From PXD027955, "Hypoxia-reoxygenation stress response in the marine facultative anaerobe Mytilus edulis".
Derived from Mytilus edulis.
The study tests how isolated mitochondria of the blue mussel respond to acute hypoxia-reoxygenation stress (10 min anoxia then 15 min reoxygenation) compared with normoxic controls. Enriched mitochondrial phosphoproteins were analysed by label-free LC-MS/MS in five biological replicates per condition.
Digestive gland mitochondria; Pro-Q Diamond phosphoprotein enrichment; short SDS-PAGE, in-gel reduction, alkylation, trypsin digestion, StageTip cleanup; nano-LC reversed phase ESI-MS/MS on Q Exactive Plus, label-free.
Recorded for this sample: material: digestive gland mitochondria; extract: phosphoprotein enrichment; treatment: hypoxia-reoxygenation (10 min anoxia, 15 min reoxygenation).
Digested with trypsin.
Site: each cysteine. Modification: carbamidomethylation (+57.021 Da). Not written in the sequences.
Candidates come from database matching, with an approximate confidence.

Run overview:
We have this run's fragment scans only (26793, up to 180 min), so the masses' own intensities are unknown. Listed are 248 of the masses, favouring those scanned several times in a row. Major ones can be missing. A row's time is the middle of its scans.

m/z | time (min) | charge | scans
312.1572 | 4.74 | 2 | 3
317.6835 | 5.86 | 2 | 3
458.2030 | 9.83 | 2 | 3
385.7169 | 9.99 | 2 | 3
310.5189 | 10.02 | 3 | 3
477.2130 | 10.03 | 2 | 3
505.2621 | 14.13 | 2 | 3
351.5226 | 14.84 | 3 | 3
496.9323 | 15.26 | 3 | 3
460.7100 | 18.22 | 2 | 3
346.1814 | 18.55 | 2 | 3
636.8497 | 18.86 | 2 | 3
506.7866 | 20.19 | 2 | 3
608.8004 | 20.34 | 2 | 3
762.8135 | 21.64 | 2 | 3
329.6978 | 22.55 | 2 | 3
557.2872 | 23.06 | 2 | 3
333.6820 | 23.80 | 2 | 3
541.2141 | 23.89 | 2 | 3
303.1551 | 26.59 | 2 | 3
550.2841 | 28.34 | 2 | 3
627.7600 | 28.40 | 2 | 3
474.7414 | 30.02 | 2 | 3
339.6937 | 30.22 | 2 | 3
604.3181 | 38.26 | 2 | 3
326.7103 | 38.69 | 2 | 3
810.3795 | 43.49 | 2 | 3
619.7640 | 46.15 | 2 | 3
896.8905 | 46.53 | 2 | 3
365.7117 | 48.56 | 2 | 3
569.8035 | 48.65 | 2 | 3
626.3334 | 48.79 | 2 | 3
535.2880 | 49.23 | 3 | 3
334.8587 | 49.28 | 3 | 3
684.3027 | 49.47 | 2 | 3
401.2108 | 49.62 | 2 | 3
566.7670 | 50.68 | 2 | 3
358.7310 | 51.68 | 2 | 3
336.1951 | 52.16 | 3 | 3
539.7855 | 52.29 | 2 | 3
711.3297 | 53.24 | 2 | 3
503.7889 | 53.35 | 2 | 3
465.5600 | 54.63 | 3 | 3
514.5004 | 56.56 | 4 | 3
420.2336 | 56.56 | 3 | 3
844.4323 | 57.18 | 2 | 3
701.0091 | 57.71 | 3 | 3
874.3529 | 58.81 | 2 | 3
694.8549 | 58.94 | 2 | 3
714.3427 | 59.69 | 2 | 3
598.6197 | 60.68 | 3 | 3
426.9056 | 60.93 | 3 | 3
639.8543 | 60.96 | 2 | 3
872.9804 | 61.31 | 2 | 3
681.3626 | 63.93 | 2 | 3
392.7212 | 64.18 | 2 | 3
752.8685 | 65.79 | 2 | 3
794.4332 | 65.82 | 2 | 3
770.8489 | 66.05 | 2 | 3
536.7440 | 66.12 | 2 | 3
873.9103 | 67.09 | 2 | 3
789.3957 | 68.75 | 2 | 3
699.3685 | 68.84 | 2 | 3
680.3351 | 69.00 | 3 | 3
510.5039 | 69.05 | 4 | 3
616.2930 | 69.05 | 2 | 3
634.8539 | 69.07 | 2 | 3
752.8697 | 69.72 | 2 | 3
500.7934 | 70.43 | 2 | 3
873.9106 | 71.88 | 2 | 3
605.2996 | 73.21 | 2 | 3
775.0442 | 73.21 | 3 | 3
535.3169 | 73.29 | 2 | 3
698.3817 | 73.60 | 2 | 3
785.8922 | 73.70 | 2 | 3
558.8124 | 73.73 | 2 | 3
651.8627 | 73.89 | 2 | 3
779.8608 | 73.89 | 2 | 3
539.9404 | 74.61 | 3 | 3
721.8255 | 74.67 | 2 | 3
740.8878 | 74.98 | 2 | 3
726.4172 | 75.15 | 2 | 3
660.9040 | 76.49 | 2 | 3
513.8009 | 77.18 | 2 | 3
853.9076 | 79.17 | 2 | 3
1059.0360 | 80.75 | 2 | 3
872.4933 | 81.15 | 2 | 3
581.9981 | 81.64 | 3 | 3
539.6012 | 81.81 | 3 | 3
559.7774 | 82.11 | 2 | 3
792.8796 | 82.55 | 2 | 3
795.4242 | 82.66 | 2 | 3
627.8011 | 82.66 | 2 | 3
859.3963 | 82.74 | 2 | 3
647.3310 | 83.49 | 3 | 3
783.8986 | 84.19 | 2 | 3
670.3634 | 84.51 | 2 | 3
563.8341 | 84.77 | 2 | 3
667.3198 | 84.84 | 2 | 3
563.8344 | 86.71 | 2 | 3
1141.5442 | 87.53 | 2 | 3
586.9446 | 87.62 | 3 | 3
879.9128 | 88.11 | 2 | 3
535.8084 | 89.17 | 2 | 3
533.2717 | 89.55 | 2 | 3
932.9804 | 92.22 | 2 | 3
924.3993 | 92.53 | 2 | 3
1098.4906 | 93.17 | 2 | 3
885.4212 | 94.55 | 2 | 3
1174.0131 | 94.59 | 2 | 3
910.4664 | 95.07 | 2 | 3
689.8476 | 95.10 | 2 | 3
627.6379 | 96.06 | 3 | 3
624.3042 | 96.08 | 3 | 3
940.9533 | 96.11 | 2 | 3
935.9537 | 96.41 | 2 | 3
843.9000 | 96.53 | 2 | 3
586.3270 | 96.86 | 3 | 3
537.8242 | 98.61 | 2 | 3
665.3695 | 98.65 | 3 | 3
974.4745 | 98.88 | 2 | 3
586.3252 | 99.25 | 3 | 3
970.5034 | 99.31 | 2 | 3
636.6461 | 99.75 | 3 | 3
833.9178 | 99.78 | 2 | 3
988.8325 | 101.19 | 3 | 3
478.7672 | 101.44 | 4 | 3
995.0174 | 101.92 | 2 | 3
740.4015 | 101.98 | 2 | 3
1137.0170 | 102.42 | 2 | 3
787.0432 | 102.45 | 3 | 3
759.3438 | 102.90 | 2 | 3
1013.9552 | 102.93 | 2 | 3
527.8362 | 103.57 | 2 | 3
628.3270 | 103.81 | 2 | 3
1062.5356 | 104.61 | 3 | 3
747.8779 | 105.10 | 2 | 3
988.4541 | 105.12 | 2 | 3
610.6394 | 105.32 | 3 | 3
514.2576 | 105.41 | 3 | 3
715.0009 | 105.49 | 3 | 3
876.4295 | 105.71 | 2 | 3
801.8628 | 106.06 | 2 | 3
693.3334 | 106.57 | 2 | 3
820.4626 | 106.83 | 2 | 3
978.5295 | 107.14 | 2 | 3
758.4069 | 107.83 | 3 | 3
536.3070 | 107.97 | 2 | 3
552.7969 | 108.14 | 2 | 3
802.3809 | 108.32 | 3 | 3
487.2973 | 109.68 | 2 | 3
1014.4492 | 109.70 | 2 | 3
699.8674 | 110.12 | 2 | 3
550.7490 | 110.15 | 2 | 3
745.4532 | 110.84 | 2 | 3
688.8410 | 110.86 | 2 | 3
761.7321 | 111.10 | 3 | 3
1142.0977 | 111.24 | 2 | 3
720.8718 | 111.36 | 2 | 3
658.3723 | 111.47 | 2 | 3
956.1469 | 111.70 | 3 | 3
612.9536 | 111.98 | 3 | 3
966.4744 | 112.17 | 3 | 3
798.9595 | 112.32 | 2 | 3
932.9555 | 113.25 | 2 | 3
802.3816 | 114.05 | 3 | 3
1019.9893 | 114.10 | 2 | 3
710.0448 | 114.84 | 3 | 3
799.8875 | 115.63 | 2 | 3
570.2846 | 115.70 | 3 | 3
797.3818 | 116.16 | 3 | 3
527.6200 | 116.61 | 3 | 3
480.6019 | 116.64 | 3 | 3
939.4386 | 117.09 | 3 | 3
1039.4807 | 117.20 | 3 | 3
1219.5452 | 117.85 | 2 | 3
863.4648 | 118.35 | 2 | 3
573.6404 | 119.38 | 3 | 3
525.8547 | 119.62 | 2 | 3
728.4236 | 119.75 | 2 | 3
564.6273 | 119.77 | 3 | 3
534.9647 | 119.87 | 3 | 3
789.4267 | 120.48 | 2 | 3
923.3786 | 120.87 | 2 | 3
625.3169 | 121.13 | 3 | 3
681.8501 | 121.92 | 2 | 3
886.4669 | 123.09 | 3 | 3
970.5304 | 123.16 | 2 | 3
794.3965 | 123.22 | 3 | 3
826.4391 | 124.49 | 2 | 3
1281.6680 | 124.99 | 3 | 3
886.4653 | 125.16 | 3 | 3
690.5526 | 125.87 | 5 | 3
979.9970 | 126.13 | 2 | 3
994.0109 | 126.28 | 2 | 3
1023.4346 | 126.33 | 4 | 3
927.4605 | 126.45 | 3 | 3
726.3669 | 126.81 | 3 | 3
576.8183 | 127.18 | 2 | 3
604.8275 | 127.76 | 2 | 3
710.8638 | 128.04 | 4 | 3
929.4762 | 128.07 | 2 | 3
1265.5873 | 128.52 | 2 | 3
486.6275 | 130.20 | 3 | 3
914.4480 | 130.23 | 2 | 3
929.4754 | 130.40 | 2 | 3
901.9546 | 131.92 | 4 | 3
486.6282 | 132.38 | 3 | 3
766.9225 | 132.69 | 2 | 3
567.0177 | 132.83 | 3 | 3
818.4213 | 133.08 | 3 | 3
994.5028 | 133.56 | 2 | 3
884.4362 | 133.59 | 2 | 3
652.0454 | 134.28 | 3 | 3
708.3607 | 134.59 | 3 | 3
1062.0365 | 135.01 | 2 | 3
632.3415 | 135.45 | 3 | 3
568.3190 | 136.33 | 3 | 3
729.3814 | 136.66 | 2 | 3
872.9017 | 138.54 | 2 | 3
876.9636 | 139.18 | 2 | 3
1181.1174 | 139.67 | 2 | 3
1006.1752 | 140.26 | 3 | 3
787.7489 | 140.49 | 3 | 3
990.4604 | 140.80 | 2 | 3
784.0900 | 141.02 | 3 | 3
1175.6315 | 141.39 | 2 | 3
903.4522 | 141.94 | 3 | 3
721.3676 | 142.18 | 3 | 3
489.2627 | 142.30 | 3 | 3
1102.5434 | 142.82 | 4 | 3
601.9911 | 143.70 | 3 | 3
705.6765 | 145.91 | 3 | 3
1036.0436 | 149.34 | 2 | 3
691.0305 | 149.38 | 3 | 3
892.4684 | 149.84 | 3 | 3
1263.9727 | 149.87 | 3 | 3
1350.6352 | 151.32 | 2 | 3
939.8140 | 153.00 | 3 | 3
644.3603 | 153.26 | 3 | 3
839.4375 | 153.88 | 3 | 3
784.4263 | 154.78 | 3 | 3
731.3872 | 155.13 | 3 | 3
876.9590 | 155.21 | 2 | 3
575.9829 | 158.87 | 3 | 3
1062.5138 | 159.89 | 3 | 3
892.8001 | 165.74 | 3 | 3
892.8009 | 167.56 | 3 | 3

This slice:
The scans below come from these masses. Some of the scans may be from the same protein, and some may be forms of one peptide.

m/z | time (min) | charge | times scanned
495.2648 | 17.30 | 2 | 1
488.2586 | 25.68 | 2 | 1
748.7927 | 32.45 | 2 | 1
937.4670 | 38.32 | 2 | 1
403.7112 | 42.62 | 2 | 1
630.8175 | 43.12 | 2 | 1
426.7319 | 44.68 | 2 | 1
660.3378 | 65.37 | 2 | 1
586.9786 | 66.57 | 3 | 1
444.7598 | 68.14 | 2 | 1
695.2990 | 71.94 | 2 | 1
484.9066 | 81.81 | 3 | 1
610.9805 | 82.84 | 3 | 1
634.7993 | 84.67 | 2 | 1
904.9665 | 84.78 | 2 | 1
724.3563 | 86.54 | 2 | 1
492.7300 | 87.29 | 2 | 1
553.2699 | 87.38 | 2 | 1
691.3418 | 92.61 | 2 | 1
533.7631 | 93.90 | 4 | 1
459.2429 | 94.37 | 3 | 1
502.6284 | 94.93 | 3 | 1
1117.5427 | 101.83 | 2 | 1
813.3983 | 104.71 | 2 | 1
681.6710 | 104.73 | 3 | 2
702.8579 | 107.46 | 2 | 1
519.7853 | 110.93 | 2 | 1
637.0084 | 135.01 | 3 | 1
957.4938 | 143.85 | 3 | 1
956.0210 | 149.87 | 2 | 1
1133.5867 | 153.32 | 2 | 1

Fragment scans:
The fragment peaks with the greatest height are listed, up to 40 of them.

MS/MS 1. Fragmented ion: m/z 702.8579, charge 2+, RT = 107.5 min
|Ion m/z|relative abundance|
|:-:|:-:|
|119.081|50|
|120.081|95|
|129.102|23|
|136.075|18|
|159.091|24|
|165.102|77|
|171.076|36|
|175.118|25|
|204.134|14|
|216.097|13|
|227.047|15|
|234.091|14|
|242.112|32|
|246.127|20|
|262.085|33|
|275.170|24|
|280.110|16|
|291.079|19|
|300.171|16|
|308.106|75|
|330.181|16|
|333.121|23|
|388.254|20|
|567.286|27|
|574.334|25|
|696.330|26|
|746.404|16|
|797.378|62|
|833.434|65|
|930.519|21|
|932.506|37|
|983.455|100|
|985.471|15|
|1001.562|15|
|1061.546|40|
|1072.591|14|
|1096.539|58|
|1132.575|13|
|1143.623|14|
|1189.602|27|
Peak labels: {"204.134": "y(2) +GK", "275.170": "y(3) +A", "388.254": "y(4) +I", "574.334": "y(5) +W", "930.519": "y(8) +GWI", "1001.562": "y(9) +A", "1072.591": "y(10) +A", "1143.623": "y(11) +A", "262.085": "b(2) +TC", "333.121": "b(3) +A", "129.102": "y(1)-H2O", "234.091": "a(2)", "159.091": "Imm-W"}
Best candidate: TCAAAGWIWIAGK (0.99)
Likely also present: FCIWTESAFSR (2+, m/z 702.32): y(1) 175.118, b(2) 308.106, y(5) 567.286, y(6) 696.330, y(7) 797.378, y(8) 983.455, y(9) 1096.539

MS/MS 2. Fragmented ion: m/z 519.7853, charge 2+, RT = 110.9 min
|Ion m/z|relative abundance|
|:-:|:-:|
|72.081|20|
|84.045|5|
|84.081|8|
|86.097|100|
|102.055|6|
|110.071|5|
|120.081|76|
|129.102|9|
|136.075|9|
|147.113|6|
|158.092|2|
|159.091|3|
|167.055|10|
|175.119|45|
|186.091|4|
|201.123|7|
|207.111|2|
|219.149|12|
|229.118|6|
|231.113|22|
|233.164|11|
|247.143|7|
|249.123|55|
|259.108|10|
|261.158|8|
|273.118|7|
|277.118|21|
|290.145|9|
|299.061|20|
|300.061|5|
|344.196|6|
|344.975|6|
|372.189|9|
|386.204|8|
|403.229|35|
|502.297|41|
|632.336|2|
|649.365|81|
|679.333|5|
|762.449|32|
Peak labels: {"175.119": "y(1) +R", "290.145": "y(2) +D", "403.229": "y(3) +I", "502.297": "y(4) +V", "649.365": "y(5) +F", "762.449": "y(6) +I", "277.118": "b(2) +EF", "158.092": "y(1)-NH3", "273.118": "y(2)-NH3", "386.204": "y(3)-NH3", "632.336": "y(5)-NH3", "259.108": "b(2)-H2O", "372.189": "b(3)-H2O", "102.055": "a(1)", "249.123": "a(2)", "201.123": "internal ID-CO", "219.149": "internal FV-CO", "229.118": "internal ID", "233.164": "internal FI-CO", "247.143": "internal FV", "261.158": "internal FI", "72.081": "Imm-V", "84.045": "Imm-E-H2O", "86.097": "Imm-L/I", "120.081": "Imm-F"}
Best candidate: EFIFVIDR (0.99)

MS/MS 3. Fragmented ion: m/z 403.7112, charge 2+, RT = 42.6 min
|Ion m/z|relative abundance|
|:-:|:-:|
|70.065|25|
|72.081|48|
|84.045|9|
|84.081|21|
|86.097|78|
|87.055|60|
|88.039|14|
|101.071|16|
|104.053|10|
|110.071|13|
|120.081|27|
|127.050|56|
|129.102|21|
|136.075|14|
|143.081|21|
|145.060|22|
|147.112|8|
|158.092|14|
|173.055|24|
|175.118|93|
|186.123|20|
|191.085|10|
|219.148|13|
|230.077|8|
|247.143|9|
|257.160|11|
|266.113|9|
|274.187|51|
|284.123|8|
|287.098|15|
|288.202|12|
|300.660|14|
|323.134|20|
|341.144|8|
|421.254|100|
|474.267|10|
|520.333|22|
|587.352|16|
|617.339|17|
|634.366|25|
Peak labels: {"175.118": "y(1) +R", "274.187": "y(2) +V", "421.254": "y(3) +F", "634.366": "y(5) +NV", "173.055": "b(2) +GD", "287.098": "b(3) +N", "158.092": "y(1)-NH3", "257.160": "y(2)-NH3", "617.339": "y(5)-NH3", "145.060": "a(2)", "219.148": "internal VF-CO", "230.077": "internal DN", "247.143": "internal VF", "72.081": "Imm-V", "87.055": "Imm-N", "88.039": "Imm-D", "120.081": "Imm-F"}
Best candidate: GDNVFVR (0.99)

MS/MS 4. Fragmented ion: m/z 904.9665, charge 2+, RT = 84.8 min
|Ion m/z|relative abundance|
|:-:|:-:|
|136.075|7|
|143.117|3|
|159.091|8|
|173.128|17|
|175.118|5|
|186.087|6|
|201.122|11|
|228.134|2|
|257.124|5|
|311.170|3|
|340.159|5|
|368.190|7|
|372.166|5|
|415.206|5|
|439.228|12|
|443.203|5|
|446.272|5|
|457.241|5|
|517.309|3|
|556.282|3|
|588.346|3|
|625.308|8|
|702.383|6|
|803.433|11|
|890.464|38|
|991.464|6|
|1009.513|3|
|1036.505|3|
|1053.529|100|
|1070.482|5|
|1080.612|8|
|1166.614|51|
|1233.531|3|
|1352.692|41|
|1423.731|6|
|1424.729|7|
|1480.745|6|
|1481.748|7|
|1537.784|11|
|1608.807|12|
Peak labels: {"175.118": "y(1) +R", "446.272": "y(4) +ATV", "517.309": "y(5) +A", "588.346": "y(6) +A", "702.383": "y(7) +N", "803.433": "y(8) +T", "890.464": "y(9) +S", "1053.529": "y(10) +Y", "1166.614": "y(11) +I", "1352.692": "y(12) +W", "1423.731": "y(13) +A", "1480.745": "y(14) +G", "1537.784": "y(15) +G", "1608.807": "y(16) +A", "201.122": "b(2) +TV", "457.241": "b(6)", "1036.505": "y(10)-NH3", "311.170": "b(4)-H2O", "368.190": "b(5)-H2O", "439.228": "b(6)-H2O", "625.308": "b(7)-H2O", "173.128": "a(2)", "186.087": "internal NA", "228.134": "internal VAG", "257.124": "internal NAA", "372.166": "internal GGAW", "136.075": "Imm-Y", "159.091": "Imm-W", "1424.729": "y(13) 13C", "1481.748": "y(14) 13C"}
Best candidate: TVAGGAWIYSTNAAATVR (0.99)

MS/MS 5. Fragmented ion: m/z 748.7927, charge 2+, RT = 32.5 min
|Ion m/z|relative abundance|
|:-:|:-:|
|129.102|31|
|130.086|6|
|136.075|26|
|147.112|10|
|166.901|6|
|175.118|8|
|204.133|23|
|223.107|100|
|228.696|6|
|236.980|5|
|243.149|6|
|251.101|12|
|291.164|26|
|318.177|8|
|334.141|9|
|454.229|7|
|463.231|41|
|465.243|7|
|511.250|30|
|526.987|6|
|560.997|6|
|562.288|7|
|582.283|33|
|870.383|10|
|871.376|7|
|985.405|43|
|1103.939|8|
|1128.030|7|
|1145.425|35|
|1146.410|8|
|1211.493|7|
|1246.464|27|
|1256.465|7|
Peak labels: {"147.112": "y(1) +K", "204.133": "y(2) +G", "291.164": "y(3) +S", "454.229": "y(4) +Y", "511.250": "y(5) +G", "582.283": "y(6) +A", "870.383": "y(8) +CQ", "985.405": "y(9) +D", "1145.425": "y(10) +C", "1246.464": "y(11) +T", "251.101": "b(2) +SY", "129.102": "y(1)-H2O", "130.086": "y(1)-NH3", "334.141": "b(3)-H2O", "223.107": "a(2)", "136.075": "Imm-Y"}
Best candidate: SYTCDCQAGYSGK (0.99)

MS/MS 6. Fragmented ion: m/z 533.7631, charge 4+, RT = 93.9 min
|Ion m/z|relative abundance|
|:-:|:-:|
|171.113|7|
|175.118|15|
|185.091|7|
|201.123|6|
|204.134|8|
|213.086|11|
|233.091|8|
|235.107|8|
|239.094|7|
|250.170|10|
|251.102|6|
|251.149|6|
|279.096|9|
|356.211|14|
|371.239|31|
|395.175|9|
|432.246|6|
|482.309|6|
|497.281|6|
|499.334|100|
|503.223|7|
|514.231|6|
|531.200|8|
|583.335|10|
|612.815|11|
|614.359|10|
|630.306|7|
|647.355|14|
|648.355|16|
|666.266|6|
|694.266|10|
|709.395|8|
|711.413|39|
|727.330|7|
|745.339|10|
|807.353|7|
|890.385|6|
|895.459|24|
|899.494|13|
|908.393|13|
Peak labels: {"499.334": "y(4)", "250.170": "y(4)²⁺", "614.359": "y(5) +D", "711.413": "y(6) +P", "356.211": "y(6)²⁺", "899.494": "y(8) +ST", "612.815": "y(11)²⁺ +PPM", "279.096": "b(2) +YD", "694.266": "b(5) +FMH", "807.353": "b(6) +I", "908.393": "b(7) +T", "503.223": "b(8)²⁺ +P", "482.309": "y(4)-NH3", "395.175": "b(6)-H2O²⁺", "890.385": "b(7)-H2O", "251.102": "a(2)", "666.266": "a(5)", "185.091": "internal PD-CO", "213.086": "internal PD", "251.149": "internal HI", "514.231": "internal PPMST", "531.200": "internal DFMH"}
Best candidate: YDFMHITPPMSTPDPVRK (0.99)

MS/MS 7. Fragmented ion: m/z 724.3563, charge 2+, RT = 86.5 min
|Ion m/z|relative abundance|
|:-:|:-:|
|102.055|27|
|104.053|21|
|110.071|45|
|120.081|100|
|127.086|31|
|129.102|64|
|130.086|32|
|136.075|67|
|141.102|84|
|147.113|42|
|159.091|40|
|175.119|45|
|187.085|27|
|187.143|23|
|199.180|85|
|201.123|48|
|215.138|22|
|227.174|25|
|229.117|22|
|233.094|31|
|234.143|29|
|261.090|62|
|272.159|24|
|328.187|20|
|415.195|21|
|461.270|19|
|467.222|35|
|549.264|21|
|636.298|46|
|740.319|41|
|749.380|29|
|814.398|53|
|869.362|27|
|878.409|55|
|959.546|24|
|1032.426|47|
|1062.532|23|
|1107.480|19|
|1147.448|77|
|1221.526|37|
Peak labels: {"147.113": "y(1) +K", "234.143": "y(2) +S", "549.264": "y(4) +WE", "636.298": "y(5) +S", "749.380": "y(6) +L", "878.409": "y(7) +E", "1107.480": "y(9) +DN", "1221.526": "y(10) +N", "227.174": "b(2) +LL", "129.102": "y(1)-H2O", "130.086": "y(1)-NH3", "199.180": "a(2)", "102.055": "Imm-E", "159.091": "Imm-W"}
Best candidate: LLNDNELSWESK (0.99)

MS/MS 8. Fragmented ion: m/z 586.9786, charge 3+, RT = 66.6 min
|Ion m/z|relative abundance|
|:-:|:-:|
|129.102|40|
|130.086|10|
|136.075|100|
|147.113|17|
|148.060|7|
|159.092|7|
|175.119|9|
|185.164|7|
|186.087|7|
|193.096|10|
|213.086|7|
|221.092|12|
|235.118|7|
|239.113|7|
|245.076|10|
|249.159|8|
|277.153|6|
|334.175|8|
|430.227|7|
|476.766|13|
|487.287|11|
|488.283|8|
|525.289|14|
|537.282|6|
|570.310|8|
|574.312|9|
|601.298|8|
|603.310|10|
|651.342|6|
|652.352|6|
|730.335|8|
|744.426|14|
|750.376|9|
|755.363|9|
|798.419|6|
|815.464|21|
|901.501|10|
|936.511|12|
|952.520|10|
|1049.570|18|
Peak labels: {"147.113": "y(1) +K", "487.287": "y(5)", "574.312": "y(6) +S", "744.426": "y(8) +GL", "815.464": "y(9) +A", "952.520": "y(10) +H", "476.766": "y(10)²⁺", "1049.570": "y(11) +P", "525.289": "y(11)²⁺", "798.419": "y(16)²⁺", "221.092": "b(2) +YG", "129.102": "y(1)-H2O", "130.086": "y(1)-NH3", "193.096": "a(2)", "235.118": "internal PH", "249.159": "internal YL-CO", "277.153": "internal YL", "334.175": "internal GYL", "136.075": "Imm-Y"}
Best candidate: YGYLVNPHAGLSPSGVK (0.99)

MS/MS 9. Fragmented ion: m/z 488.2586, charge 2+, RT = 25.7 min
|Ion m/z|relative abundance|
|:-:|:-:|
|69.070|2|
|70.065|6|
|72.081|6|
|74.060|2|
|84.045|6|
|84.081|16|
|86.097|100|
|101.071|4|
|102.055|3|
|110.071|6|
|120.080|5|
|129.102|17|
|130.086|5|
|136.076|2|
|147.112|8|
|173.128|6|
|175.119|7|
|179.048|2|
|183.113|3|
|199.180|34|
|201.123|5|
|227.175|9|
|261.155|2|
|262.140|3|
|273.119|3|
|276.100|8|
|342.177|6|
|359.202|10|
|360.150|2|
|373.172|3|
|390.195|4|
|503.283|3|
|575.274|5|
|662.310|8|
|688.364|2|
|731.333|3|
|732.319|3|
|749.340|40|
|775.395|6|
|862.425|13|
Peak labels: {"147.112": "y(1) +K", "262.140": "y(2) +D", "390.195": "y(3) +Q", "503.283": "y(4) +L", "688.364": "y(6) +NA", "775.395": "y(7) +S", "862.425": "y(8) +S", "201.123": "b(2) +IS", "129.102": "y(1)-H2O", "130.086": "y(1)-NH3", "373.172": "y(3)-NH3", "183.113": "b(2)-H2O", "173.128": "a(2)", "273.119": "internal SNA", "360.150": "internal SSNA", "84.045": "Imm-Q-NH3", "84.081": "Imm-K-NH3", "86.097": "Imm-L/I", "101.071": "Imm-Q"}
Best candidate: ISSNALQDK (0.99)
Likely also present: LLSSSEPSR (2+, m/z 488.26): y(1) 175.119, b(2) 227.175, y(3) 359.202, y(5) 575.274, y(6) 662.310, y(7) 749.340

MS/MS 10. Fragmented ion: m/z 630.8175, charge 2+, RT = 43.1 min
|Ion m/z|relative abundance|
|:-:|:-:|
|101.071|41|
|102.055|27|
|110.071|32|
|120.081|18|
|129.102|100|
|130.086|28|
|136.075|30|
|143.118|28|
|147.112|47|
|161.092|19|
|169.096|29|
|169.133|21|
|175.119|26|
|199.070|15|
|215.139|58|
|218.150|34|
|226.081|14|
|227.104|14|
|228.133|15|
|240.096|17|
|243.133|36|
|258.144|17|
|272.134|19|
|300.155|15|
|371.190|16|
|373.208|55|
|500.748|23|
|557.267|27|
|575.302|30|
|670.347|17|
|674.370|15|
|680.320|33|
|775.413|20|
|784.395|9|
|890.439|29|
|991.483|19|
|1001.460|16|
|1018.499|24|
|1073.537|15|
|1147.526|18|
Peak labels: {"147.112": "y(1) +K", "218.150": "y(2) +A", "775.413": "y(7)", "890.439": "y(8) +D", "371.190": "b(3) +QLE", "784.395": "b(7)", "129.102": "y(1)-H2O", "130.086": "y(1)-NH3", "1001.460": "y(9)-H2O", "101.071": "a(1)", "102.055": "Imm-E"}
Best candidate: QLEDQGLQMAK (0.80)

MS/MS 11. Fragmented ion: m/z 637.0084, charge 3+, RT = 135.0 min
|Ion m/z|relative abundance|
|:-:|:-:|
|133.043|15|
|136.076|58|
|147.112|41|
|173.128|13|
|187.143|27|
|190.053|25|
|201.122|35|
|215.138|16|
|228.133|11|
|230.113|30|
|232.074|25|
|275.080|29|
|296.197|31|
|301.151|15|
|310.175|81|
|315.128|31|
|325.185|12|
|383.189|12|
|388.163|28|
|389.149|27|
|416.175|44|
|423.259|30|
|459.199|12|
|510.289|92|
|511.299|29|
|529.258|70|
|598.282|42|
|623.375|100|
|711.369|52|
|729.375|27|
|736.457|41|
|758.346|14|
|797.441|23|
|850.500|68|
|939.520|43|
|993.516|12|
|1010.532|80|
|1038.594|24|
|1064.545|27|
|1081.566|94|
Peak labels: {"147.112": "y(1) +K", "310.175": "y(2) +Y", "423.259": "y(3) +L", "510.289": "y(4) +S", "623.375": "y(5) +L", "736.457": "y(6) +L", "850.500": "y(7) +N", "1010.532": "y(8) +C", "1081.566": "y(9) +A", "215.138": "b(2) +IT", "529.258": "b(5) +QAD", "729.375": "b(7) +IS", "1064.545": "y(9)-NH3", "325.185": "b(3)-H2O", "711.369": "b(7)-H2O", "187.143": "a(2)", "173.128": "internal IS-CO", "201.122": "internal IS", "228.133": "internal NL", "230.113": "internal TQ", "232.074": "internal AC", "275.080": "internal CN", "301.151": "internal TQA", "315.128": "internal QAD", "388.163": "internal CNL", "416.175": "internal TQAD", "459.199": "internal ACNL", "133.043": "Imm-C(cam)", "136.076": "Imm-Y"}
Best candidate: ITQADISVACNLLSLYK (0.99)

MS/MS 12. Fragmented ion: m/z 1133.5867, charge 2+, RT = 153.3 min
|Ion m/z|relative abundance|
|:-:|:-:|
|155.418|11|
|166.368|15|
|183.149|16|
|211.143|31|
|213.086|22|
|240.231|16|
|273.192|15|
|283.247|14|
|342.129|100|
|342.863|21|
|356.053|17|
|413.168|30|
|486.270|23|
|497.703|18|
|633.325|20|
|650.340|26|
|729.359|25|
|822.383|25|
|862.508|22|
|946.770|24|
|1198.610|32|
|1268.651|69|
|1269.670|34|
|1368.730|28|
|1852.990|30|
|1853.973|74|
Peak labels: no assignments
Best candidate: no reliable match

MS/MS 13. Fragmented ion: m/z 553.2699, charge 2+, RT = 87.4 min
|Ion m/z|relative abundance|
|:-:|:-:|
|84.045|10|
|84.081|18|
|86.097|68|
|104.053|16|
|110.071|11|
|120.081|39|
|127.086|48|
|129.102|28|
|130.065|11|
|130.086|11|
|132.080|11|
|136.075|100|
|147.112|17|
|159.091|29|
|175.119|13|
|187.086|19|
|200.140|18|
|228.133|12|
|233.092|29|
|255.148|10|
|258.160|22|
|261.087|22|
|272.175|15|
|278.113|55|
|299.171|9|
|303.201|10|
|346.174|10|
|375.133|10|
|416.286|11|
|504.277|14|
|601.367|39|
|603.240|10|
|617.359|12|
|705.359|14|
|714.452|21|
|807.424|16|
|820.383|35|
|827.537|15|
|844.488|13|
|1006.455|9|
Peak labels: {"147.112": "y(1) +K", "705.359": "y(6)", "820.383": "y(7) +D", "1006.455": "y(8) +W", "129.102": "y(1)-H2O", "130.086": "y(1)-NH3", "200.140": "y(2)-H2O", "258.160": "a(2)", "299.171": "internal NLA", "375.133": "internal MEN", "84.045": "Imm-E-H2O", "84.081": "Imm-K-NH3", "86.097": "Imm-L/I", "104.053": "Imm-M", "159.091": "Imm-W"}
Best candidate: VWDMENLAK (0.99)
Likely also present: YNLIGQLGVK (2+, m/z 552.82): b(2) 278.113, y(3) 303.201, y(4) 416.286, y(6) 601.367, y(7) 714.452, y(8) 827.537

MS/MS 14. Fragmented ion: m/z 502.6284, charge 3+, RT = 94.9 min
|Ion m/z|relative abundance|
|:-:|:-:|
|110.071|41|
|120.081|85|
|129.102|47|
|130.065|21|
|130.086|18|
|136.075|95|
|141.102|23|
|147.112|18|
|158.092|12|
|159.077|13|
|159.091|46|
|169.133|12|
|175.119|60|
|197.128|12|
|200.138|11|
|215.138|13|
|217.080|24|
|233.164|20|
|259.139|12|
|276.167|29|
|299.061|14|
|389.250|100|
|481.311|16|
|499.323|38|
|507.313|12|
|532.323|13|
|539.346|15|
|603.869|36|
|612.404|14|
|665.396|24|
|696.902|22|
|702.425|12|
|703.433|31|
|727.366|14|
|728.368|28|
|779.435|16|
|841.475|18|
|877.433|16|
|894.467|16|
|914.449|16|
Peak labels: {"175.119": "y(1) +R", "276.167": "y(2) +T", "389.250": "y(3) +L", "665.396": "y(5) +YL", "779.435": "y(6) +N", "894.467": "y(7) +D", "200.138": "b(2) +KA", "499.323": "b(5) +LSV", "612.404": "b(6) +L", "841.475": "b(8) +DN", "158.092": "y(1)-NH3", "259.139": "y(2)-NH3", "877.433": "y(7)-NH3", "481.311": "b(5)-H2O", "197.128": "internal LT-H2O", "215.138": "internal LT", "136.075": "Imm-Y"}
Best candidate: KALSVLDNYLLTR (0.99)

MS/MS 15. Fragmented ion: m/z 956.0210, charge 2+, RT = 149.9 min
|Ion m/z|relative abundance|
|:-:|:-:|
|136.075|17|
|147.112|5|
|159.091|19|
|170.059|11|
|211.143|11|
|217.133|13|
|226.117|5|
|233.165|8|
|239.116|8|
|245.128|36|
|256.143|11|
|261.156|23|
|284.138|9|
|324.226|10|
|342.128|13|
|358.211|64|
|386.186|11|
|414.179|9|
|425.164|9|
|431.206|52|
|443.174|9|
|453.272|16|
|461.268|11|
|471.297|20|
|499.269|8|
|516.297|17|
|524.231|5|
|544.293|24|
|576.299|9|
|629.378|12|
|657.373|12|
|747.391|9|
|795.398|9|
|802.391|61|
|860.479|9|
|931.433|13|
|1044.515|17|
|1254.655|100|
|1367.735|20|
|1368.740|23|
Peak labels: {"147.112": "y(1) +K", "261.156": "y(2) +N", "461.268": "y(4) +TV", "576.299": "y(5) +D", "802.391": "y(7) +PE", "931.433": "y(8) +E", "1044.515": "y(9) +L", "1254.655": "y(11) +PI", "1367.735": "y(12) +L", "284.138": "b(2) +WP", "431.206": "b(3) +F", "544.293": "b(4) +I", "657.373": "b(5) +L", "256.143": "a(2)", "516.297": "a(4)", "629.378": "a(5)", "211.143": "internal LP", "217.133": "internal PF-CO", "245.128": "internal PF", "324.226": "internal ILP", "342.128": "internal PED", "358.211": "internal PFI", "443.174": "internal PEDT", "453.272": "internal PILE", "471.297": "internal PFIL", "159.091": "Imm-W", "1368.740": "y(12) 13C"}
Best candidate: WPFILPILEPEDTVNK (0.99)

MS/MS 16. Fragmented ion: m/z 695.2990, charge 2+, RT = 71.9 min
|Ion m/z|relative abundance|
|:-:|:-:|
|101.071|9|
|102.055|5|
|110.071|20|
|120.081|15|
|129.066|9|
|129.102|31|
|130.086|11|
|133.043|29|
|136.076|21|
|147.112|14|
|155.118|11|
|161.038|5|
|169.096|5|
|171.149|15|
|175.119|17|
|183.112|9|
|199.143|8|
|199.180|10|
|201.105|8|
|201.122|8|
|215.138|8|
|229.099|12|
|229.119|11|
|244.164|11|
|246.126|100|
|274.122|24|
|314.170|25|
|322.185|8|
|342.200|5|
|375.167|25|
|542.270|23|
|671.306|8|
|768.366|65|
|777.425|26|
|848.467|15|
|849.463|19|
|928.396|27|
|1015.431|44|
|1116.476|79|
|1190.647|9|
Peak labels: {"175.119": "y(1) +R", "322.185": "y(2) +F", "542.270": "y(4) +GY", "671.306": "y(5) +E", "768.366": "y(6) +P", "928.396": "y(7) +C", "1015.431": "y(8) +S", "1116.476": "y(9) +T", "274.122": "b(2) +CL", "375.167": "b(3) +T", "133.043": "a(1)", "246.126": "a(2)", "215.138": "internal LT", "102.055": "Imm-E", "120.081": "Imm-F", "136.076": "Imm-Y"}
Best candidate: CLTSCPEGYFR (0.99)

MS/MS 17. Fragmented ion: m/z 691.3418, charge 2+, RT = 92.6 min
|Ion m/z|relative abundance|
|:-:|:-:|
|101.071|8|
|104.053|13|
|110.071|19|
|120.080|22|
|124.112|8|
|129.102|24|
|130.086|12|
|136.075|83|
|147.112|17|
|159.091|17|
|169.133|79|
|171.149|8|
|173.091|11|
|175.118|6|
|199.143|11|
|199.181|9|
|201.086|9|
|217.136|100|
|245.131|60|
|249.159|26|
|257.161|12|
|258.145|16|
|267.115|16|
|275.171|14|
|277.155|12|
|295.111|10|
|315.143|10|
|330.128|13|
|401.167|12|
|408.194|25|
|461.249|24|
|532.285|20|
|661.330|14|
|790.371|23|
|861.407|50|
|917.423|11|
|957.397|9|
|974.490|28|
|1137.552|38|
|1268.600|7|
Peak labels: {"147.112": "y(1) +K", "275.171": "y(2) +Q", "461.249": "y(3) +W", "532.285": "y(4) +A", "661.330": "y(5) +E", "790.371": "y(6) +E", "861.407": "y(7) +A", "974.490": "y(8) +L", "1137.552": "y(9) +Y", "1268.600": "y(10) +M", "245.131": "b(2) +IM", "408.194": "b(3) +Y", "129.102": "y(1)-H2O", "130.086": "y(1)-NH3", "257.161": "y(2)-H2O", "258.145": "y(2)-NH3", "217.136": "a(2)", "173.091": "internal AE-CO", "201.086": "internal AE", "249.159": "internal YL-CO", "267.115": "internal MY-CO", "277.155": "internal YL", "295.111": "internal MY", "315.143": "internal WQ", "330.128": "internal AEE", "401.167": "internal AEEA", "101.071": "Imm-Q", "104.053": "Imm-M", "136.075": "Imm-Y", "159.091": "Imm-W"}
Best candidate: IMYLAEEAWQK (0.99)

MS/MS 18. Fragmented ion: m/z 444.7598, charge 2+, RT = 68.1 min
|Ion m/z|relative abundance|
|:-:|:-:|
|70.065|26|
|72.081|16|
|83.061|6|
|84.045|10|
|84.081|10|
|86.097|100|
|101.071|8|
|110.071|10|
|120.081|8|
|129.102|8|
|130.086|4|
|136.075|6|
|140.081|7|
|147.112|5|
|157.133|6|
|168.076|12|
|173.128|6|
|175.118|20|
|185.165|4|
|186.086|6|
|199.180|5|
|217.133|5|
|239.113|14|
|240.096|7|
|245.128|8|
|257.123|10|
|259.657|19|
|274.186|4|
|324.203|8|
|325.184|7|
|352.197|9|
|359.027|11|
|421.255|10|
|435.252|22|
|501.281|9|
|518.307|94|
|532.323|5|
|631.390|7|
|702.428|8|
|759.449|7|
Peak labels: no assignments
Best candidate: unknown
Part of the spectrum fits: QGAIPFVR (2+, m/z 444.26): y(1) 175.118, b(2) 186.086, b(3) 257.123, y(2) 274.186, y(3) 421.255, y(4) 518.307, y(5) 631.390, y(6) 702.428, y(7) 759.449

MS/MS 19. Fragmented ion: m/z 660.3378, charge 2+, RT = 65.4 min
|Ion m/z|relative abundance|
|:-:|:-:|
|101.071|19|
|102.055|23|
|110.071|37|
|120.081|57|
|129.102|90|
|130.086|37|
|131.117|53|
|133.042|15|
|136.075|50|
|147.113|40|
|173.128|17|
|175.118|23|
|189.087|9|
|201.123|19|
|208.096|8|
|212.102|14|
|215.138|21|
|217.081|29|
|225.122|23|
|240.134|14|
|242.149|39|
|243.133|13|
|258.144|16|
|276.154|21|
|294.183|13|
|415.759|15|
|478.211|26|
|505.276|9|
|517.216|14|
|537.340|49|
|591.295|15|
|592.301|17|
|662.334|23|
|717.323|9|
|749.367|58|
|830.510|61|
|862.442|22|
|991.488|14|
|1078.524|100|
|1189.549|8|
Peak labels: {"147.113": "y(1) +K", "276.154": "y(2) +E", "478.211": "y(4) +SD", "591.295": "y(5) +L", "662.334": "y(6) +A", "749.367": "y(7) +S", "862.442": "y(8) +I", "991.488": "y(9) +E", "1078.524": "y(10) +S", "242.149": "b(2) +LQ", "129.102": "y(1)-H2O", "130.086": "y(1)-NH3", "258.144": "y(2)-H2O", "1189.549": "y(11)-NH3", "225.122": "b(2)-NH3", "101.071": "Imm-Q", "102.055": "Imm-E"}
Best candidate: LQSEISALSDEK (0.99)

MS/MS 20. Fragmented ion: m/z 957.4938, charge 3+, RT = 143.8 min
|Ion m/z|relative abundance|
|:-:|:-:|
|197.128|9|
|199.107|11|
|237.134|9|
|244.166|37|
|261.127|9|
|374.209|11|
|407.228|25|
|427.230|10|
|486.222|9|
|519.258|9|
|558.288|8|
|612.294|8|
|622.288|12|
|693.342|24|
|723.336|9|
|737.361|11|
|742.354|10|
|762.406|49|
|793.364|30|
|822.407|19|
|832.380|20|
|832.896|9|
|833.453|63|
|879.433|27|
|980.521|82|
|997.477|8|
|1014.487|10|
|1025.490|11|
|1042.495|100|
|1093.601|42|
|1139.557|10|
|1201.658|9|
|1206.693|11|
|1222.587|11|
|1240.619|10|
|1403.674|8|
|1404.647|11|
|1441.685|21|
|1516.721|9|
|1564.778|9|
Peak labels: {"244.166": "y(2) +PK", "407.228": "y(3) +Y", "762.406": "y(7)", "833.453": "y(8) +A", "980.521": "y(9) +F", "1093.601": "y(10) +L", "1206.693": "y(11) +L", "237.134": "b(2) +VH", "822.407": "b(7)", "879.433": "b(8) +G", "1042.495": "b(9) +Y", "1139.557": "b(10) +P", "1240.619": "b(11) +T", "1403.674": "b(12) +Y", "1516.721": "b(13) +L", "832.380": "b(14)²⁺ +M(+15.99)", "1222.587": "b(11)-H2O", "612.294": "b(11)-NH3²⁺", "199.107": "internal PT", "261.127": "internal LM(+15.99)", "374.209": "internal LM(+15.99)L", "622.288": "internal PTYLM(+15.99)"}
Best candidate: VHQNTLEGYPTYLM(+15.99)LLFAGGLQYPK via the M+1 peak (0.99)

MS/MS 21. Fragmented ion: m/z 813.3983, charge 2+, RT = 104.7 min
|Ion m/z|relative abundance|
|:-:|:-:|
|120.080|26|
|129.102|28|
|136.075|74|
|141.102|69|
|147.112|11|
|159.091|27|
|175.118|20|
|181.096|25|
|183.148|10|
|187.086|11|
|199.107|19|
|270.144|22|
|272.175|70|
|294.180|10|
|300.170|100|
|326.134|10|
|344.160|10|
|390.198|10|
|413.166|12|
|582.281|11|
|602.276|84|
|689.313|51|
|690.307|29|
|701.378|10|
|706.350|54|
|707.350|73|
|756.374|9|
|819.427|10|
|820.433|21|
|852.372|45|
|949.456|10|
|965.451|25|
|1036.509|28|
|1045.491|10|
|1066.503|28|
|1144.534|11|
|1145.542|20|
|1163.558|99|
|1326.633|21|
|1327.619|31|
Peak labels: {"147.112": "y(1) +K", "390.198": "y(3) +NE", "602.276": "y(5) +PD", "689.313": "y(6) +S", "852.372": "y(7) +Y", "965.451": "y(8) +L", "1066.503": "y(9) +T", "1163.558": "y(10) +P", "582.281": "y(10)²⁺", "300.170": "b(2) +IW", "129.102": "y(1)-H2O", "1145.542": "y(10)-H2O", "272.175": "a(2)", "181.096": "internal PT-H2O", "199.107": "internal PT", "136.075": "Imm-Y", "159.091": "Imm-W"}
Best candidate: IWYPTLYSPDNEK (0.99)

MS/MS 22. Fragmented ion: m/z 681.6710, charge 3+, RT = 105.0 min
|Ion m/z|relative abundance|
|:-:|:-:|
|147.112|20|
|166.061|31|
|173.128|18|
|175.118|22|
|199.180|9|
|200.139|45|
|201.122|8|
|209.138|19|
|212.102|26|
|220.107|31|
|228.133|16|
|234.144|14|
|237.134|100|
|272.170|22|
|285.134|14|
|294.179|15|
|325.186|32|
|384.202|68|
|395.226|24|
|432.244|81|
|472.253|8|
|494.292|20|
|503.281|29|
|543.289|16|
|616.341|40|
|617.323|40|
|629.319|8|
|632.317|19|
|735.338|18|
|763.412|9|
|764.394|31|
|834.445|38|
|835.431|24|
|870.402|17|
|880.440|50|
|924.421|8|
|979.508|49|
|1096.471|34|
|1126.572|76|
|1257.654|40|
Peak labels: {"147.112": "y(1) +K", "234.144": "y(2) +S", "432.244": "y(4) +PT", "503.281": "y(5) +A", "617.323": "y(6) +N", "764.394": "y(7) +F", "924.421": "y(8) +C", "1096.471": "y(10) +GD", "616.341": "b(5)", "763.412": "b(6) +F", "834.445": "b(7) +A", "325.186": "internal PNI", "472.253": "internal PNIF", "543.289": "internal PNIFA"}
Best candidate: KYPNIFAIGDCFNAPTSK (0.99)

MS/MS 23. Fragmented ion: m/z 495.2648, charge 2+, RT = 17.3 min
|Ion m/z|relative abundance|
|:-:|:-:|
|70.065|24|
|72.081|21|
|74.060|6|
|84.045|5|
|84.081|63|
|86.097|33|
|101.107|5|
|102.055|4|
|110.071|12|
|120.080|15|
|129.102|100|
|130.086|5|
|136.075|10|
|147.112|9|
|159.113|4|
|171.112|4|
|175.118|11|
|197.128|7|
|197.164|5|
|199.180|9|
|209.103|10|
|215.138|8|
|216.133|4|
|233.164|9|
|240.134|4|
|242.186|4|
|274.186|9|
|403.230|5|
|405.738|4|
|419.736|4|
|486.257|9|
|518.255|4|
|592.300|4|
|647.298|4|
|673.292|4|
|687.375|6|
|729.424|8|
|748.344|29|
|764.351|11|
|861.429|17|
Peak labels: {"175.118": "y(1) +R", "274.186": "y(2) +V", "403.230": "y(3) +E", "518.255": "y(4) +D", "647.298": "y(5) +E", "748.344": "y(6) +T", "861.429": "y(7) +L", "242.186": "b(2) +KL", "101.107": "a(1)", "486.257": "parent-H2O²⁺", "72.081": "Imm-V", "74.060": "Imm-T", "84.045": "Imm-E-H2O", "84.081": "Imm-K-NH3", "86.097": "Imm-L/I", "102.055": "Imm-E"}
Best candidate: KLTEDEVR (0.99)

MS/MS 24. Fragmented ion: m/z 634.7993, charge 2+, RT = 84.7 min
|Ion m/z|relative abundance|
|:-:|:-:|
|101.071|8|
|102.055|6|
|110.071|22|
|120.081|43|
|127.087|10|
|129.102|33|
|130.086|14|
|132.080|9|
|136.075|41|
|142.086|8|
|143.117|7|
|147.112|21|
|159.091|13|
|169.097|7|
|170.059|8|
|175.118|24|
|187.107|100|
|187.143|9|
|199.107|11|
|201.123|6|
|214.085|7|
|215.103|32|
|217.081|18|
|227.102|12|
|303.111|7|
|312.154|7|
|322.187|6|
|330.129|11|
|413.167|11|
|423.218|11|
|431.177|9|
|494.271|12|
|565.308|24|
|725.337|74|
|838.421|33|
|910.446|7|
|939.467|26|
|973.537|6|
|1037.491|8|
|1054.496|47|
Peak labels: {"175.118": "y(1) +R", "322.187": "y(2) +F", "494.271": "y(4) +AT", "565.308": "y(5) +A", "725.337": "y(6) +C", "838.421": "y(7) +L", "939.467": "y(8) +T", "1054.496": "y(9) +D", "215.103": "b(2) +DV", "330.129": "b(3) +D", "431.177": "b(4) +T", "413.167": "b(4)-H2O", "187.107": "a(2)", "217.081": "internal DT", "303.111": "internal CAA", "120.081": "Imm-F"}
Best candidate: DVDTLCAATFR (0.99)

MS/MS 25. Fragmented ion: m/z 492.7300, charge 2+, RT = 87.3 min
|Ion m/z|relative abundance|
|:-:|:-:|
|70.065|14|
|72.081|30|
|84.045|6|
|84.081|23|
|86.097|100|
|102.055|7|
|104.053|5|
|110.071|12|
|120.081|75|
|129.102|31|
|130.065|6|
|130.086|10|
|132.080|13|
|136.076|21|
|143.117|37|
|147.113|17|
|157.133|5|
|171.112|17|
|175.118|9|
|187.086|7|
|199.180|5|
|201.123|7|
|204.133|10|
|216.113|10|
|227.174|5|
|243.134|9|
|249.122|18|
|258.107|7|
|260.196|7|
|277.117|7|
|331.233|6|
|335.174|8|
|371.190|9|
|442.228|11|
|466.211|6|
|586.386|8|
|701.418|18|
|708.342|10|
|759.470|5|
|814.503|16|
Peak labels: {"147.113": "y(1) +K", "204.133": "y(2) +G", "335.174": "y(3) +M", "466.211": "y(4) +M", "708.342": "y(6) +LE", "277.117": "b(2) +FE", "129.102": "y(1)-H2O", "130.086": "y(1)-NH3", "249.122": "a(2)", "243.134": "internal EL", "84.045": "Imm-E-H2O", "84.081": "Imm-K-NH3", "86.097": "Imm-L/I", "102.055": "Imm-E", "104.053": "Imm-M", "120.081": "Imm-F"}
Best candidate: FELEMMGK (0.99)
Likely also present: AVIDAALALK (2+, m/z 492.81): b(2) 171.112, y(2) 260.196, y(3) 331.233, y(6) 586.386, y(7) 701.418, y(8) 814.503

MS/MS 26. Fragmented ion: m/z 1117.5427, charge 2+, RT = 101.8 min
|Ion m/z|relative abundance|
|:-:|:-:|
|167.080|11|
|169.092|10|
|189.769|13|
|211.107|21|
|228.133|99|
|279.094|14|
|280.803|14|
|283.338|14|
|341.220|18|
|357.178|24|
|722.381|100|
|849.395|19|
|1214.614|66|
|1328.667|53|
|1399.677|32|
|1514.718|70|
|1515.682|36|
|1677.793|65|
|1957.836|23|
Peak labels: {"722.381": "y(6)", "1214.614": "y(10)", "1328.667": "y(11) +N", "1399.677": "y(12) +A", "1514.718": "y(13) +D", "1677.793": "y(14) +Y", "228.133": "b(2) +VQ", "341.220": "b(3) +L", "211.107": "b(2)-NH3", "1957.836": "b(17)-NH3", "357.178": "internal QLD"}
Best candidate: VQLDTYDANTDYINANYIK (0.90)

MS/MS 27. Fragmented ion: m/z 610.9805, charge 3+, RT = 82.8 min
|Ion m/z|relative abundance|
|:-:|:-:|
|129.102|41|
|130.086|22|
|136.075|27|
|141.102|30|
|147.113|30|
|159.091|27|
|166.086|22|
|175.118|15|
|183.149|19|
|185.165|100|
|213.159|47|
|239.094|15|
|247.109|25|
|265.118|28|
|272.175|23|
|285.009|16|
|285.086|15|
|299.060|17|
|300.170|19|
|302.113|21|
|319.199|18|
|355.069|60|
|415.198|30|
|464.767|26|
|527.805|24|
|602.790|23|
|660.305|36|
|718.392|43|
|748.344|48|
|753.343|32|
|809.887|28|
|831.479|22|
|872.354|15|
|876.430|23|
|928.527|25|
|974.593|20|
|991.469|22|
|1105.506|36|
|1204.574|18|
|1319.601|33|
Peak labels: {"147.113": "y(1) +K", "319.199": "y(3) +TA", "748.344": "y(7)", "876.430": "y(8) +K", "991.469": "y(9) +D", "1105.506": "y(10) +N", "1204.574": "y(11) +V", "602.790": "y(11)²⁺", "1319.601": "y(12) +D", "660.305": "y(12)²⁺", "753.343": "y(13)²⁺ +W", "809.887": "y(14)²⁺ +L", "213.159": "b(2) +LV", "129.102": "y(1)-H2O", "130.086": "y(1)-NH3", "185.165": "a(2)", "272.175": "internal LW-CO", "300.170": "internal LW", "302.113": "internal WD", "415.198": "internal LWD", "159.091": "Imm-W"}
Best candidate: LVLWDVNDKGNEETAK (0.99)

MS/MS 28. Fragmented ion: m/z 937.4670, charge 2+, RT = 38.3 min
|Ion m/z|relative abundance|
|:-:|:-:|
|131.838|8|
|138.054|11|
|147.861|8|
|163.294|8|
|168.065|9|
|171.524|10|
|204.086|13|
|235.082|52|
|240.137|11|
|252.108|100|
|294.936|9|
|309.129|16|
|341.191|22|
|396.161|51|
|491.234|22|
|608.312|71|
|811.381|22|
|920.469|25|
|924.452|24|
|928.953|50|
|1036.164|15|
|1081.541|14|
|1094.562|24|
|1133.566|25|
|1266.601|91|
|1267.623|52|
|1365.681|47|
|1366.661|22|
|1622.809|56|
Peak labels: {"341.191": "y(3) +HGK", "811.381": "y(7)", "924.452": "y(8) +I", "1094.562": "y(10) +GI", "1266.601": "y(12) +GD", "1365.681": "y(13) +V", "1622.809": "y(16) +GSL", "252.108": "b(2) +NH", "309.129": "b(3) +G", "396.161": "b(4) +S", "608.312": "b(6) +LV", "235.082": "b(2)-NH3", "491.234": "b(5)-H2O", "928.953": "parent-NH3²⁺"}
Best candidate: NHGSLVGDGIINNNQHGK (0.99)

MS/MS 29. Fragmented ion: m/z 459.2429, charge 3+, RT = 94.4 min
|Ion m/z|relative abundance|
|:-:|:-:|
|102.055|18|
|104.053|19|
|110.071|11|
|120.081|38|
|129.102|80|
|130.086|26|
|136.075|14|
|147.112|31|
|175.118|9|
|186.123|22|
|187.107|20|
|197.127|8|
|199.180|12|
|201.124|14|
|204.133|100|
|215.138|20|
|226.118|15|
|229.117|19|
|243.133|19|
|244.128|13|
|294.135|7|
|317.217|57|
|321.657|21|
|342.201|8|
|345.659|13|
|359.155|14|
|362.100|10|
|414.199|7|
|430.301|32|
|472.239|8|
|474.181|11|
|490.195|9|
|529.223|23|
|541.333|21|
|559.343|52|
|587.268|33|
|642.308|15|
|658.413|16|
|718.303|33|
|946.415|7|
Peak labels: {"147.112": "y(1) +K", "204.133": "y(2) +G", "317.217": "y(3) +L", "430.301": "y(4) +L", "559.343": "y(5) +E", "658.413": "y(6) +V", "229.117": "b(2) +LD", "472.239": "b(4) +KD", "587.268": "b(5) +D", "294.135": "b(5)²⁺", "718.303": "b(6) +M", "946.415": "b(8) +VE", "129.102": "y(1)-H2O", "130.086": "y(1)-NH3", "186.123": "y(2)-H2O", "187.107": "y(2)-NH3", "541.333": "y(5)-H2O", "201.124": "a(2)", "215.138": "internal EL-CO", "243.133": "internal EL", "244.128": "internal DK", "342.201": "internal VEL", "359.155": "internal DKD", "362.100": "internal DDM", "474.181": "internal DKDD", "490.195": "internal KDDM", "102.055": "Imm-E", "104.053": "Imm-M"}
Best candidate: LDKDDMVELLGK (0.99)

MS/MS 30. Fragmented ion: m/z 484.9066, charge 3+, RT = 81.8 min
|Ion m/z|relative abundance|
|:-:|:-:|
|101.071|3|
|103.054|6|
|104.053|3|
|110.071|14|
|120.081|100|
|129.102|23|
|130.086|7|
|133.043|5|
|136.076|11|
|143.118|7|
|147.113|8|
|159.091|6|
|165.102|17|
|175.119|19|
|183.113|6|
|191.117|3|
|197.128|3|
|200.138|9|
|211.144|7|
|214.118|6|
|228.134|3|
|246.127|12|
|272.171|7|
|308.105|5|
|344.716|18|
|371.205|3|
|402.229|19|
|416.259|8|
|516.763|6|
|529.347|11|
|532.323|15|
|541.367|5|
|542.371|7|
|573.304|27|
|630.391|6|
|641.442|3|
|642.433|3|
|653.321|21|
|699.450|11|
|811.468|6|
Peak labels: {"175.119": "y(1) +R", "532.323": "y(4) +PIF", "344.716": "y(5)²⁺ +R", "402.229": "y(6)²⁺ +D", "516.763": "y(8)²⁺ +ND", "573.304": "y(9)²⁺ +L", "653.321": "y(10)²⁺ +C", "308.105": "b(2) +FC", "211.144": "internal PI", "228.134": "internal LN", "120.081": "Imm-F", "133.043": "Imm-C(cam)"}
Best candidate: FCLNDDRPIFR (0.99)
Likely also present: AKELLAQGLLLQR (3+, m/z 484.97): b(2) 200.138, y(3) 416.259, y(4) 529.347, y(5) 642.433, y(6) 699.450, b(8) 811.468

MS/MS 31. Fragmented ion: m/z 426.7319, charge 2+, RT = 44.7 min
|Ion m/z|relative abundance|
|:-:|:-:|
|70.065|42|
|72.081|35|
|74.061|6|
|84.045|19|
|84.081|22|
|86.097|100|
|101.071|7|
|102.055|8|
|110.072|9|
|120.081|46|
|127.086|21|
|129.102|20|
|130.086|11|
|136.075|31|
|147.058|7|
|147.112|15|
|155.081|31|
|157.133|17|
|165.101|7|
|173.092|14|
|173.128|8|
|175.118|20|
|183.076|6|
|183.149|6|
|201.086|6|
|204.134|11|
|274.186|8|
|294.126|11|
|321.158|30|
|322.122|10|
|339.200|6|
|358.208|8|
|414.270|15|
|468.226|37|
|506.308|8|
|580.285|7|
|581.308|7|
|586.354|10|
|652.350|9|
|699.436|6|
Peak labels: no assignments
Best candidate: none found

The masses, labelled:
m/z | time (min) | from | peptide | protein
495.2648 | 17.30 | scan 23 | KLTEDEVR | NME8 (A0A8S3QGN5)
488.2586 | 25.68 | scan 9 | ISSNALQDK | Tyrosine-protein phosphatase non-receptor type 5,Receptor-type tyrosine-protein phosphatase eta (A0A8S3PVS8)
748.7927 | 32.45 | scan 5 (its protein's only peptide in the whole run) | SYTCDCQAGYSGK | Fibropellin-3,Sushi, von Willebrand factor type A, EGF and pentraxin domain-containing protein 1 (A0A8S3R9B3) (rests on one peptide)
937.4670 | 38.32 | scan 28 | NHGSLVGDGIINNNQHGK | C1q domain-containing protein (A0A8S3UY25)
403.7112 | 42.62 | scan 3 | GDNVFVR | C1q domain-containing protein (A0A8S3UY25)
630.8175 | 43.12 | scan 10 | QLEDQGLQMAK (uncertain) | PH domain-containing protein (A0A8S3SN12), if the peptide is right
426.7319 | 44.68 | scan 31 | unknown | -
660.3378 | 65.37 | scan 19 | LQSEISALSDEK | PH domain-containing protein (A0A8S3SN12)
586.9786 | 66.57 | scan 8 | YGYLVNPHAGLSPSGVK | Ufm1-specific protease 2 (A0A8S3UD21)
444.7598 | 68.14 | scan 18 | unknown | -
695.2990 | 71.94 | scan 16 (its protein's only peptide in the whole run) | CLTSCPEGYFR | PCSK5 (A0A8S3TV72) (rests on one peptide)
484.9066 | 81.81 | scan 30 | FCLNDDRPIFR | Ufm1-specific protease 2 (A0A8S3UD21)
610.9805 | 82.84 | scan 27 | LVLWDVNDKGNEETAK | Uncharacterized protein (A0A8S3SCU9)
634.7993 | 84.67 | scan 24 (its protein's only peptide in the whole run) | DVDTLCAATFR | VWFA domain-containing protein (A0A8S3QLE4) (rests on one peptide)
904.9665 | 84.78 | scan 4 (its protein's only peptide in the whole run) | TVAGGAWIYSTNAAATVR | RP-L37Ae (A0A8S3TN05) (rests on one peptide)
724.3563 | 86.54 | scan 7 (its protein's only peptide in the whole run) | LLNDNELSWESK | Dynein axonemal assembly factor 5 TPR repeats domain-containing protein (A0A8S3PUK4) (rests on one peptide)
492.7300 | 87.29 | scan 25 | FELEMMGK | Uncharacterized protein (A0A8S3SCU9)
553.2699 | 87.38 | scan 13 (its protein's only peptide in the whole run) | VWDMENLAK | TRAF7 (A0A8S3PV49) (rests on one peptide)
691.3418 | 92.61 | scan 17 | IMYLAEEAWQK | SQOR (A0A8S3T3V0)
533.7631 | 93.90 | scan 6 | YDFMHITPPMSTPDPVRK | SQOR (A0A8S3T3V0)
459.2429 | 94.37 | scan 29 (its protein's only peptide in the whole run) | LDKDDMVELLGK | AFG3 (A0A8S3TCP5) (rests on one peptide)
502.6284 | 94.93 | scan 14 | KALSVLDNYLLTR | Elongation factor 1-gamma (A0A8S3TL22)
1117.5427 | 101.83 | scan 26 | VQLDTYDANTDYINANYIK | Tyrosine-protein phosphatase non-receptor type 5,Receptor-type tyrosine-protein phosphatase eta (A0A8S3PVS8)
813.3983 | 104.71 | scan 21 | IWYPTLYSPDNEK | a variant or close relative of Glutathione S-transferase 3, mitochondrial (A0A8S3VIE3)
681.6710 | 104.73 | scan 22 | KYPNIFAIGDCFNAPTSK | SQOR (A0A8S3T3V0)
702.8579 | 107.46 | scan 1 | TCAAAGWIWIAGK | Glutathione S-transferase 3, mitochondrial (A0A8S3VIE3)
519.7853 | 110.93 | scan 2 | EFIFVIDR | von Willebrand factor A domain-containing protein 5A (A0A8S3PY41)
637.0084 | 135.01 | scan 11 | ITQADISVACNLLSLYK | Elongation factor 1-gamma (A0A8S3TL22)
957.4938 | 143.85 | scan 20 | VHQNTLEGYPTYLM(+15.99)LLFAGGLQYPK via the M+1 peak | Glutathione S-transferase 3, mitochondrial (A0A8S3VIE3)
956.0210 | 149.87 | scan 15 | WPFILPILEPEDTVNK | Uncharacterized protein (A0A8S3SCU9)
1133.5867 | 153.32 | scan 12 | unknown | -

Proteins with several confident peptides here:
- Scans 1, 20 and 21: 3 peptides of Glutathione S-transferase 3, mitochondrial (MEDL_67844, A0A8S3VIE3) or of its close relatives.
- Scans 3 and 28: 2 peptides of C1q domain-containing protein (MEDL_60701, A0A8S3UY25). These scans cover residues 138-162 of its 171 residues.
- Scans 6, 17 and 22: 3 peptides of SQOR (MEDL_41489, A0A8S3T3V0). These scans cover residues 195-205, 292-309 and 330-347 of its 435 residues.
- Scans 8 and 30: 2 peptides of Ufm1-specific protease 2 (MEDL_55837, A0A8S3UD21). These scans cover residues 346-356 and 370-386 of its 581 residues.
- Scans 9 and 26: 2 peptides of Tyrosine-protein phosphatase non-receptor type 5,Receptor-type tyrosine-protein phosphatase eta (MEDL_3329, A0A8S3PVS8). These scans cover residues 847-865 and 1196-1204 of its 1340 residues.
- Scans 11 and 14: 2 peptides of Elongation factor 1-gamma (MEDL_43328, A0A8S3TL22). These scans cover residues 133-145 and 153-169 of its 408 residues.
- Scans 15, 25 and 27: 3 peptides of Uncharacterized protein (MEDL_32230, A0A8S3SCU9). These scans cover residues 80-95, 218-225 and 249-264 of its 321 residues.